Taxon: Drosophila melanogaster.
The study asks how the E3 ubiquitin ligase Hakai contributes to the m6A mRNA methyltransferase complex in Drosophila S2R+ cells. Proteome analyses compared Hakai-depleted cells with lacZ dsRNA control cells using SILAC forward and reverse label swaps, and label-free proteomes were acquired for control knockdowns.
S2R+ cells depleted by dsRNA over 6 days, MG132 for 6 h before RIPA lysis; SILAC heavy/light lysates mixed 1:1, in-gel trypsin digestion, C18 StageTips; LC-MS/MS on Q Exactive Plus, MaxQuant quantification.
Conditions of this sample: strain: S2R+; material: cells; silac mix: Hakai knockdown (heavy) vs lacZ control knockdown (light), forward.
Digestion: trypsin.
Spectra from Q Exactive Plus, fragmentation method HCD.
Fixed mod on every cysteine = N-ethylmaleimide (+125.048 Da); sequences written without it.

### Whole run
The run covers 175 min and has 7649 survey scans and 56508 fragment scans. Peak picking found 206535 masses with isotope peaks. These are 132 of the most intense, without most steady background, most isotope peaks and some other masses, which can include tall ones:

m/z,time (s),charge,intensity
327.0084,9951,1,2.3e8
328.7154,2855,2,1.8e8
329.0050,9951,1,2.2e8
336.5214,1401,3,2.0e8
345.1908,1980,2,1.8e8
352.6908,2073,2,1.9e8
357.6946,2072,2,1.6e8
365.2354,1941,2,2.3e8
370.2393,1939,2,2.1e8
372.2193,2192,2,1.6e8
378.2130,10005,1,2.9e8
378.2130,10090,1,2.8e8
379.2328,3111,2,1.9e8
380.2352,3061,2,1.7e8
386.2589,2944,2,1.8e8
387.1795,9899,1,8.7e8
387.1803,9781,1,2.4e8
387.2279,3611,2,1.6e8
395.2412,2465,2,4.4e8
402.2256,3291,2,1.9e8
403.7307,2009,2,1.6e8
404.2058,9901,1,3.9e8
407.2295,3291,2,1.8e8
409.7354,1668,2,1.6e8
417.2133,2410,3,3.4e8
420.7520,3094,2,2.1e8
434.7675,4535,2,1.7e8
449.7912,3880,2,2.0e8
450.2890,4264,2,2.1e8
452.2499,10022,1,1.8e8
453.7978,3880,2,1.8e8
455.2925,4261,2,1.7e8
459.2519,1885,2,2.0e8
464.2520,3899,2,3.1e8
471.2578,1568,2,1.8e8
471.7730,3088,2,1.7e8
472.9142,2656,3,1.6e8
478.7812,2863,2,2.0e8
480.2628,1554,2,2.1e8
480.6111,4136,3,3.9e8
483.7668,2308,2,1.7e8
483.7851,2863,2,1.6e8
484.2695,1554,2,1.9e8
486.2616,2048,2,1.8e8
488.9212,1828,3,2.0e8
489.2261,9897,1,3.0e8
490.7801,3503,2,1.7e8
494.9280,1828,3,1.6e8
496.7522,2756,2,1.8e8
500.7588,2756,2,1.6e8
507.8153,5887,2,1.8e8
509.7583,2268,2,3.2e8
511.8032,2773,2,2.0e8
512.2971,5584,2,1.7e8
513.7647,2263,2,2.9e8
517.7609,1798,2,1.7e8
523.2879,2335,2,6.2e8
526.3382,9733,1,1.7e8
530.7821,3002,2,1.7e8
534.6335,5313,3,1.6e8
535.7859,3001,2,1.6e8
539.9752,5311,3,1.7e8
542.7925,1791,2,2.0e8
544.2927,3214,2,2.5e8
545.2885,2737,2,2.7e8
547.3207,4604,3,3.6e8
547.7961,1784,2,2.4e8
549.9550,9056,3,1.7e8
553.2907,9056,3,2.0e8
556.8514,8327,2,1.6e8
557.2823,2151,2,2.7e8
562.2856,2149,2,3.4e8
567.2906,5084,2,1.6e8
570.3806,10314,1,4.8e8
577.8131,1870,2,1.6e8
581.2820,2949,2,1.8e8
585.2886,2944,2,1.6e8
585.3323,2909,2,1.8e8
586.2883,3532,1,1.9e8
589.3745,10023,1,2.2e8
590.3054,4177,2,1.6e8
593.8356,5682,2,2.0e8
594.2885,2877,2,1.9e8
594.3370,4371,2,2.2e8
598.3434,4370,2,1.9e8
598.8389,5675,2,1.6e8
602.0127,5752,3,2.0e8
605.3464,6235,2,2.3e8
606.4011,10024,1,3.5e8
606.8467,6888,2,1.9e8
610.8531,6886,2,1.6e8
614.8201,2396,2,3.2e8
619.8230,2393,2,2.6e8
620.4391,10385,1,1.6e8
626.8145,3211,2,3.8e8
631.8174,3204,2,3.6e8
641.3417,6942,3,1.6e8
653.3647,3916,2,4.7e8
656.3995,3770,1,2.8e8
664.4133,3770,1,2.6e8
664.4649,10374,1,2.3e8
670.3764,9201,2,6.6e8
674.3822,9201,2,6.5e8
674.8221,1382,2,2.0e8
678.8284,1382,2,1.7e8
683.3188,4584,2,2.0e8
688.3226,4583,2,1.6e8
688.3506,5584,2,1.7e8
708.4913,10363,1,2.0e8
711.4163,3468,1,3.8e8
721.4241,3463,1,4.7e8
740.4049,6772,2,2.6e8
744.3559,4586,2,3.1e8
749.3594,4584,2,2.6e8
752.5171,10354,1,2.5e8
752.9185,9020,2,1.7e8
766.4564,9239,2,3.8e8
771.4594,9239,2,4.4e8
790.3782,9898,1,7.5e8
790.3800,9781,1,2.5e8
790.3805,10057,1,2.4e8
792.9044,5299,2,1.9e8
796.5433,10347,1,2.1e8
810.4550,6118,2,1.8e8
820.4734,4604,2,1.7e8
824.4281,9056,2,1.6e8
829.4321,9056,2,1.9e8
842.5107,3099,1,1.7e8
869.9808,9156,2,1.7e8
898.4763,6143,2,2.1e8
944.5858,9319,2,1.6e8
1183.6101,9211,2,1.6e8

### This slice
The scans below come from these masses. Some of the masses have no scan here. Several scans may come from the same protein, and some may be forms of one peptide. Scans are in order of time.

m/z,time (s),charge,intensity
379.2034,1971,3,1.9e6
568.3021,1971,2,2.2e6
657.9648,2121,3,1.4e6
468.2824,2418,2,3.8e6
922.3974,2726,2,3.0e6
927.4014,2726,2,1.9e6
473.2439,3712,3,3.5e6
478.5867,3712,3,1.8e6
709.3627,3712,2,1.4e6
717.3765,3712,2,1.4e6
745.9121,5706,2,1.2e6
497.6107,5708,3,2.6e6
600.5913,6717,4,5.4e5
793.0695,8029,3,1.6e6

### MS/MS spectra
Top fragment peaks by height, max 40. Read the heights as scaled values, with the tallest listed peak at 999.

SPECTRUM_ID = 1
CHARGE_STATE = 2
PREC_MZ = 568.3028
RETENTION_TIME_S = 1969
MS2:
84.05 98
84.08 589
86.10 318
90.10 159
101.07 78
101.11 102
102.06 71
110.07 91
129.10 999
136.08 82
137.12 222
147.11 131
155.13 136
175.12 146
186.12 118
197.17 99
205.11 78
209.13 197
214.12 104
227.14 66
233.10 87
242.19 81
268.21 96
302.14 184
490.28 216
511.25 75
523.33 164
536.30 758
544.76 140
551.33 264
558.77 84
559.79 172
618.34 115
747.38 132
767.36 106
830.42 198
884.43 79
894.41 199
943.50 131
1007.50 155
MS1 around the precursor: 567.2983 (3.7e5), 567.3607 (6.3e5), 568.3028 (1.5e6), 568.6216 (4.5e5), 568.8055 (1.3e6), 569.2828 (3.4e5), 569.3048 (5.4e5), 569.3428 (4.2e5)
Annotated peaks: 175.12 y1 | 490.28 y4 | 618.34 y5 | 747.38 y6 | 894.41 y7 | 1007.50 y8 | 242.19 b2 | 830.42 y7-CH4SO | 943.50 y8-CH4SO | 101.11 a1 | 536.30 parent-CH4SO++ | 559.79 parent-NH3++ | 84.05 imm. E-H2O | 84.08 imm. K-NH3 | 86.10 imm. L/I | 101.07 imm. Q | 102.06 imm. E
Top hit: KLM[+15.9949]EQPFAR
Assignment confidence: almost certain, 99%
Runners-up: -
Source protein: Guanine nucleotide-binding protein-like 1 (Ns4, Q9VIJ9)

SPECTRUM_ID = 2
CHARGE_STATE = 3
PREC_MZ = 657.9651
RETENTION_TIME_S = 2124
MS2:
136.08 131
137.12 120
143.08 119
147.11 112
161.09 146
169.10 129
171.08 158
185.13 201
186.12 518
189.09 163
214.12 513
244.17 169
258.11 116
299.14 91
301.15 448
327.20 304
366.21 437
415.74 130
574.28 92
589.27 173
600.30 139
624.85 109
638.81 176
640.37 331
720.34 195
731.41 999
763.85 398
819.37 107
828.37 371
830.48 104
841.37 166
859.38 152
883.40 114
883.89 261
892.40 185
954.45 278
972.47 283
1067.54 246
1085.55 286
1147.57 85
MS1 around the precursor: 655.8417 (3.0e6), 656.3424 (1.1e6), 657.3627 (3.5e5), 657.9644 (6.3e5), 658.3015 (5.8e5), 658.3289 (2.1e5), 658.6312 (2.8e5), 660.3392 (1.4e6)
Annotated peaks: 147.11 y1 | 731.41 y6 | 366.21 y6++ | 830.48 y7 | 415.74 y7++ | 1147.57 y10 | 574.28 y10++ | 638.81 y11++ | 720.34 y12++ | 763.85 y13++ | 828.37 y14++ | 892.40 y15++ | 189.09 b2 | 819.37 y14-H2O++ | 883.40 y15-H2O++ | 883.89 y15-NH3++ | 171.08 b2-H2O | 299.14 b3-H2O | 161.09 a2 | 258.11 QE internal | 136.08 imm. Y
Top hit: STQESYEDSDVPETTRK
Assignment confidence: almost certain, 99%
Runners-up: -
Source protein: Guanine nucleotide-binding protein-like 1 (Ns4, Q9VIJ9)

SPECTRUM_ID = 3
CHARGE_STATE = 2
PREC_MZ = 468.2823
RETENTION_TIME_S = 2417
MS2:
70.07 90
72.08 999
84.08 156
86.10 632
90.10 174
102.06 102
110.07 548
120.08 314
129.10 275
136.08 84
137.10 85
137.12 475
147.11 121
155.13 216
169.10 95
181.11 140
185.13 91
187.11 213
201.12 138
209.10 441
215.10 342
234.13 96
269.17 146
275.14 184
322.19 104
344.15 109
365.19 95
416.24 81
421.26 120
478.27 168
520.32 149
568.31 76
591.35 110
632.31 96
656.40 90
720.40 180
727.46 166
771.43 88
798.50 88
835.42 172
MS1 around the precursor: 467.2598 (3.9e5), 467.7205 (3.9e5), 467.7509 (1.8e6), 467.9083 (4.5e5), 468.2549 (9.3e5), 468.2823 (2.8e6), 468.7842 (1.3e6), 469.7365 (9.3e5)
Annotated peaks: 155.13 y1 | 269.17 y2 | 416.24 y3 | 727.46 y6 | 798.50 y7 | 209.10 b2 | 322.19 b3 | 421.26 b4 | 520.32 b5 | 137.12 y1-H2O | 181.11 a2 | 185.13 AI internal | 72.08 imm. V | 86.10 imm. L/I | 110.07 imm. H | 120.08 imm. F
Top hit: HAIVVFNK[+8.0142]
Assignment confidence: almost certain, 99%
Runners-up: -
Source protein: Guanine nucleotide-binding protein-like 1 (Ns4, Q9VIJ9)

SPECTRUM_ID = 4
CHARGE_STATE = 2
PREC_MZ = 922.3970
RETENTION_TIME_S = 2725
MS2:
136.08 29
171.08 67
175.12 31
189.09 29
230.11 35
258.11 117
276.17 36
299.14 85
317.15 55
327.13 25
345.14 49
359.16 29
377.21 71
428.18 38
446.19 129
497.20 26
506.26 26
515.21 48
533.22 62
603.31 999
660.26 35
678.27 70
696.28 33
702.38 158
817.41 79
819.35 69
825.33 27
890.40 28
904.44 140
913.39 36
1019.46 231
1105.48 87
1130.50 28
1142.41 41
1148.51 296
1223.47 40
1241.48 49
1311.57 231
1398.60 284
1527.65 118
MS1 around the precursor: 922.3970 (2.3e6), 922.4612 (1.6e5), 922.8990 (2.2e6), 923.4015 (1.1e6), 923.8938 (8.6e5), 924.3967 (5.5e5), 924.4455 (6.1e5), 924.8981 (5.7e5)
Against scan 2, the neutral mass is about 128.09 Da lighter. Shared peaks include that scan's b2. Moved by the same mass: that scan's y6 to 603.31 (y5 here), y7 to 702.38 (y6 here), y10 to 1019.46 (y9 here).
Annotated peaks: 175.12 y1 | 276.17 y2 | 377.21 y3 | 506.26 y4 | 603.31 y5 | 702.38 y6 | 817.41 y7 | 904.44 y8 | 1019.46 y9 | 1148.51 y10 | 1311.57 y11 | 1398.60 y12 | 1527.65 y13 | 189.09 b2 | 317.15 b3 | 446.19 b4 | 533.22 b5 | 696.28 b6 | 825.33 b7 | 1142.41 b10 | 1241.48 b11 | 1130.50 y10-H2O | 819.35 y14-H2O++ | 171.08 b2-H2O | 299.14 b3-H2O | 428.18 b4-H2O | 515.21 b5-H2O | 678.27 b6-H2O | 1223.47 b11-H2O | 913.39 parent-H2O++ | 230.11 TQ internal | 258.11 QE internal | 327.13 QES-H2O internal | 345.14 QES internal | 359.16 TQE internal | 136.08 imm. Y
Top hit: STQESYEDSDVPETTR
Assignment confidence: almost certain, 99%
Runners-up: -
Source protein: Guanine nucleotide-binding protein-like 1 (Ns4, Q9VIJ9)

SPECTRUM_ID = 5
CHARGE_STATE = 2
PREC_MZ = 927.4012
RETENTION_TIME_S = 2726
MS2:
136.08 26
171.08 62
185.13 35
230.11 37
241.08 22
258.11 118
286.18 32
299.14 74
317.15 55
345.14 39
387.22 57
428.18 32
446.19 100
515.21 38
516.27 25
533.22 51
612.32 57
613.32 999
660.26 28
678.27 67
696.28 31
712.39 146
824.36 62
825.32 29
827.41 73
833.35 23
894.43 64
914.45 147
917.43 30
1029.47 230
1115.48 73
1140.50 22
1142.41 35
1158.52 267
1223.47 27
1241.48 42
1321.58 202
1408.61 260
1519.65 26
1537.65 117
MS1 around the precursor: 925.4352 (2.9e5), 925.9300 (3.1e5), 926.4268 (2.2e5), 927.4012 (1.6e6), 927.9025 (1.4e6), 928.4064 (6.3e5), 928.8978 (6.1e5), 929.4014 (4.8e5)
Relative to scan 4, the neutral mass is about 10.01 Da heavier. The peaks in common include scan 4's b3, b4, b5, b6, b7, b10 and b11. Shifted by that mass: scan 4's y1 to 185.13, y2 to 286.18, y3 to 387.22, y4 to 516.27, y5 to 613.32.
Annotated peaks: 185.13 y1 | 286.18 y2 | 387.22 y3 | 516.27 y4 | 613.32 y5 | 712.39 y6 | 827.41 y7 | 914.45 y8 | 1029.47 y9 | 1158.52 y10 | 1321.58 y11 | 1408.61 y12 | 1537.65 y13 | 317.15 b3 | 446.19 b4 | 533.22 b5 | 696.28 b6 | 825.32 b7 | 1142.41 b10 | 1241.48 b11 | 1140.50 y10-H2O | 1519.65 y13-H2O | 824.36 y14-H2O++ | 171.08 b2-H2O | 299.14 b3-H2O | 428.18 b4-H2O | 515.21 b5-H2O | 678.27 b6-H2O | 1223.47 b11-H2O | 230.11 TQ internal | 258.11 QE internal | 345.14 QES internal | 136.08 imm. Y
Top hit: STQESYEDSDVPETTR[+10.0083]
Assignment confidence: almost certain, 99%
Runners-up: -
Source protein: Guanine nucleotide-binding protein-like 1 (Ns4, Q9VIJ9)

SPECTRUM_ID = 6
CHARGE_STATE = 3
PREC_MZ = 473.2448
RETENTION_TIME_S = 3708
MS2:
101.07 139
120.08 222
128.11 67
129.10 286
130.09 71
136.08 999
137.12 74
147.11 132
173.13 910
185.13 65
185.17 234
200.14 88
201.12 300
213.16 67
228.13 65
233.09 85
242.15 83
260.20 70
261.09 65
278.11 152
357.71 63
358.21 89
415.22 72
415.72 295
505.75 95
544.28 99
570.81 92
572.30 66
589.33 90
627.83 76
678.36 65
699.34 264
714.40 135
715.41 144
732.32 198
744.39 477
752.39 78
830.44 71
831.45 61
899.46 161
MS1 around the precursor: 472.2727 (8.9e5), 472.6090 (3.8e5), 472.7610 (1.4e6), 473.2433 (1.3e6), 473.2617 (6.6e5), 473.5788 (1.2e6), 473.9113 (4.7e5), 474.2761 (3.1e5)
Annotated peaks: 147.11 y1 | 589.33 y5 | 752.39 y6 | 899.46 y7 | 570.81 y9++ | 627.83 y10++ | 278.11 b2 | 129.10 y1-H2O | 130.09 y1-NH3 | 572.30 y5-NH3 | 505.75 y8-NH3++ | 261.09 b2-NH3 | 101.07 imm. Q | 120.08 imm. F | 136.08 imm. Y
Top hit: YNLQFYQEGKK
Assignment confidence: almost certain, 99%
Runners-up: -
Source protein: Guanine nucleotide-binding protein-like 1 (Ns4, Q9VIJ9)

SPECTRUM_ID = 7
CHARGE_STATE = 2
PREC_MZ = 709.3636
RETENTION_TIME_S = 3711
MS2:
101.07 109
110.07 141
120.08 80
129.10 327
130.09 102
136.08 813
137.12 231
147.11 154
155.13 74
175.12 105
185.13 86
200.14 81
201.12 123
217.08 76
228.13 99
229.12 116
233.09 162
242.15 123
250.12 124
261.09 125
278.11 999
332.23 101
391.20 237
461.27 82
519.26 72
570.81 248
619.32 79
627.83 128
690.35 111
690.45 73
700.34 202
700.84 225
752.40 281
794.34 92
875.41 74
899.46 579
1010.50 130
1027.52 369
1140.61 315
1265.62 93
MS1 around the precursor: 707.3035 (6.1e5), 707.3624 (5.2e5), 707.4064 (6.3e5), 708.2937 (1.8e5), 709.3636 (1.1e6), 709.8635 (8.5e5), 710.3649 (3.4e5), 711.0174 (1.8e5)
Same neutral mass as scan 6, at another charge and at about the same time. The peaks in common include that scan's b2, y1, y6, y7, y9++ and y10++.
Annotated peaks: 147.11 y1 | 332.23 y3 | 461.27 y4 | 752.40 y6 | 899.46 y7 | 1027.52 y8 | 1140.61 y9 | 570.81 y9++ | 627.83 y10++ | 278.11 b2 | 391.20 b3 | 519.26 b4 | 129.10 y1-H2O | 130.09 y1-NH3 | 1010.50 y8-NH3 | 619.32 y10-NH3++ | 261.09 b2-NH3 | 250.12 a2 | 700.84 parent-NH3++ | 200.14 NL-CO internal | 228.13 NL internal | 242.15 LQ internal | 101.07 imm. Q | 120.08 imm. F | 136.08 imm. Y
Top hit: YNLQFYQEGKK
Assignment confidence: almost certain, 99%
Runners-up: -
Source protein: Guanine nucleotide-binding protein-like 1 (Ns4, Q9VIJ9)

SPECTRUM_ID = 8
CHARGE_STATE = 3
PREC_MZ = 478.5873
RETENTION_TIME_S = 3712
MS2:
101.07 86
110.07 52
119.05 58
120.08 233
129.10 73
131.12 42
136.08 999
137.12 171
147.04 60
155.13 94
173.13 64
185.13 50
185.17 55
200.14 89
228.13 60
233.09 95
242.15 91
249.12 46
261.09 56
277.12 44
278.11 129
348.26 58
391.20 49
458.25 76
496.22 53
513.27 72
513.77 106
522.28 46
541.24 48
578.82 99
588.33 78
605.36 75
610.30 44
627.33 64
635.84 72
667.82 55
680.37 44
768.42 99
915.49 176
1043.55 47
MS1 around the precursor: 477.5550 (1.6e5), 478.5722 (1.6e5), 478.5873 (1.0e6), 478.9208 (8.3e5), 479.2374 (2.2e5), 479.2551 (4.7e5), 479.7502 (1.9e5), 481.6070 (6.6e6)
Relative to scan 7, this peptide measures about 16.03 Da heavier. Shared peaks include that scan's b2 and b3. Shifted by that mass, divided by the ion's charge: that scan's y3 to 348.26, y6 to 768.42, y7 to 915.49, y8 to 1043.55, y9++ to 578.82.
Annotated peaks: 155.13 y1 | 348.26 y3 | 605.36 y5 | 768.42 y6 | 915.49 y7 | 458.25 y7++ | 1043.55 y8 | 522.28 y8++ | 578.82 y9++ | 635.84 y10++ | 278.11 b2 | 391.20 b3 | 137.12 y1-H2O | 588.33 y5-NH3 | 513.27 y8-H2O++ | 513.77 y8-NH3++ | 627.33 y10-NH3++ | 261.09 b2-NH3 | 200.14 NL-CO internal | 228.13 NL internal | 242.15 LQ internal | 101.07 imm. Q | 120.08 imm. F | 136.08 imm. Y
Top hit: YNLQFYQEGK[+8.0142]K[+8.0142]
Assignment confidence: almost certain, 99%
Runners-up: -
Source protein: Guanine nucleotide-binding protein-like 1 (Ns4, Q9VIJ9)

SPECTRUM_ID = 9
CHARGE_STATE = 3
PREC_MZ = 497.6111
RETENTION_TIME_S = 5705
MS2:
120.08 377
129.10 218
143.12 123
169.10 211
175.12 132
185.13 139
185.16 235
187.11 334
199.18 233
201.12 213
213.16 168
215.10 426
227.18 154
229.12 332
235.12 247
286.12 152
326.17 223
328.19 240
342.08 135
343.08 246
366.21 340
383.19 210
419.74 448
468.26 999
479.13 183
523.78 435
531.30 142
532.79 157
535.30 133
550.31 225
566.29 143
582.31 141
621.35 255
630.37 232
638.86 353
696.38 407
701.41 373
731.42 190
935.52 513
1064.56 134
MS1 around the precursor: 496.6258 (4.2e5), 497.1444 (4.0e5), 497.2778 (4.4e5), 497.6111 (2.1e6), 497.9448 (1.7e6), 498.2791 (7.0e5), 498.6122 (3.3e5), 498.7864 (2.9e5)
Annotated peaks: 175.12 y1 | 531.30 y4 | 630.37 y5 | 701.41 y6 | 419.74 y7++ | 935.52 y8 | 468.26 y8++ | 1064.56 y9 | 532.79 y9++ | 582.31 y10++ | 638.86 y11++ | 696.38 y12++ | 215.10 b2 | 328.19 b3 | 523.78 y9-H2O++ | 187.11 a2 | 185.16 LV-CO internal | 201.12 DL-CO internal | 213.16 LV internal | 229.12 DL internal | 235.12 PH internal | 326.17 VEP internal
Top hit: VDLVEPHAVVAWR
Assignment confidence: almost certain, 99%
Runners-up: -
Source protein: Guanine nucleotide-binding protein-like 1 (Ns4, Q9VIJ9)

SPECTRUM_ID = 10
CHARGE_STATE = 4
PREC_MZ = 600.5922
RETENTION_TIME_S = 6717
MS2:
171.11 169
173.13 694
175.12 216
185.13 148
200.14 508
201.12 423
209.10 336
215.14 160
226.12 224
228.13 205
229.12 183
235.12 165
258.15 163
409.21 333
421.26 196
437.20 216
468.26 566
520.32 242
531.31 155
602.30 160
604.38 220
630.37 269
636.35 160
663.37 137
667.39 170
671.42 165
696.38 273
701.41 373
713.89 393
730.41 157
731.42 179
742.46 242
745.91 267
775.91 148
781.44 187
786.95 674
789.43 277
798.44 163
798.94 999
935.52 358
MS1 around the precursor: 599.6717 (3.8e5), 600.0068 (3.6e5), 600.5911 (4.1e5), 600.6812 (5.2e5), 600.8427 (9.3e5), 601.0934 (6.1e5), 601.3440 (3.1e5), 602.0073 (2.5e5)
Relative to scan 9, the neutral mass is about 908.53 Da heavier. The peaks in common include scan 9's y1, y4, y5, y6, y8, y8++ and y12++.
Annotated peaks: 175.12 y1 | 531.31 y4 | 630.37 y5 | 701.41 y6 | 935.52 y8 | 468.26 y8++ | 696.38 y12++ | 745.91 y13++ | 209.10 b2 | 421.26 b4 | 520.32 b5 | 667.39 b6 | 781.44 b7
Top hit: HAIVVFNKVDLVEPHAVVAWR
Assignment confidence: almost certain, 99%
Runners-up: -
Source protein: Guanine nucleotide-binding protein-like 1 (Ns4, Q9VIJ9)

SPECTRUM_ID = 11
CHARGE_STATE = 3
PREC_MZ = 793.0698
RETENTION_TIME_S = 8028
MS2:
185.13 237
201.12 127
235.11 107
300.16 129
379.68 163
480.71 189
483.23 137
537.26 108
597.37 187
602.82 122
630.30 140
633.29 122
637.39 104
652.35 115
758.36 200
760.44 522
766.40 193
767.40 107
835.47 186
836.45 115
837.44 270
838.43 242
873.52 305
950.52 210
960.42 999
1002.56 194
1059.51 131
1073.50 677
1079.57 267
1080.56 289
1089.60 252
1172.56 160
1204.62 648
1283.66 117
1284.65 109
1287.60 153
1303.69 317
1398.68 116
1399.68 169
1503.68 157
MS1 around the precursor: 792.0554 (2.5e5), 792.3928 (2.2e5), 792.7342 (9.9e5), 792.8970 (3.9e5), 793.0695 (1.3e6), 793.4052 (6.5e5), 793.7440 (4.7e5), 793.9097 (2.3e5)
Annotated peaks: none
Top hit: no reliable match

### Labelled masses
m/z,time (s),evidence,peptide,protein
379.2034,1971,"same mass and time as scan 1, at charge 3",KLM[+15.9949]EQPFAR,Ns4
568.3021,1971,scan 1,KLM[+15.9949]EQPFAR,Ns4
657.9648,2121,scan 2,STQESYEDSDVPETTRK,Ns4
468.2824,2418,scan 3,HAIVVFNK[+8.0142],Ns4
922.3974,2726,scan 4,STQESYEDSDVPETTR,Ns4
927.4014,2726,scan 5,STQESYEDSDVPETTR[+10.0083],Ns4
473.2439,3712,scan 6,YNLQFYQEGKK,Ns4
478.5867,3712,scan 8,YNLQFYQEGK[+8.0142]K[+8.0142],Ns4
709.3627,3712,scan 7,YNLQFYQEGKK,Ns4
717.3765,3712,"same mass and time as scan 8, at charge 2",YNLQFYQEGK[+8.0142]K[+8.0142],Ns4
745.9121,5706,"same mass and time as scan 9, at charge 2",VDLVEPHAVVAWR,Ns4
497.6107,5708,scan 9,VDLVEPHAVVAWR,Ns4
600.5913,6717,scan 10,HAIVVFNKVDLVEPHAVVAWR,Ns4
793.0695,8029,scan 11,unassigned,-

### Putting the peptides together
- Scans 1, 2, 3, 4, 5, 6, 7, 8, 9 and 10: 7 peptides of Guanine nucleotide-binding protein-like 1 (Ns4, Q9VIJ9). These scans cover residues 34-58, 69-79 and 205-225 of its 575 residues.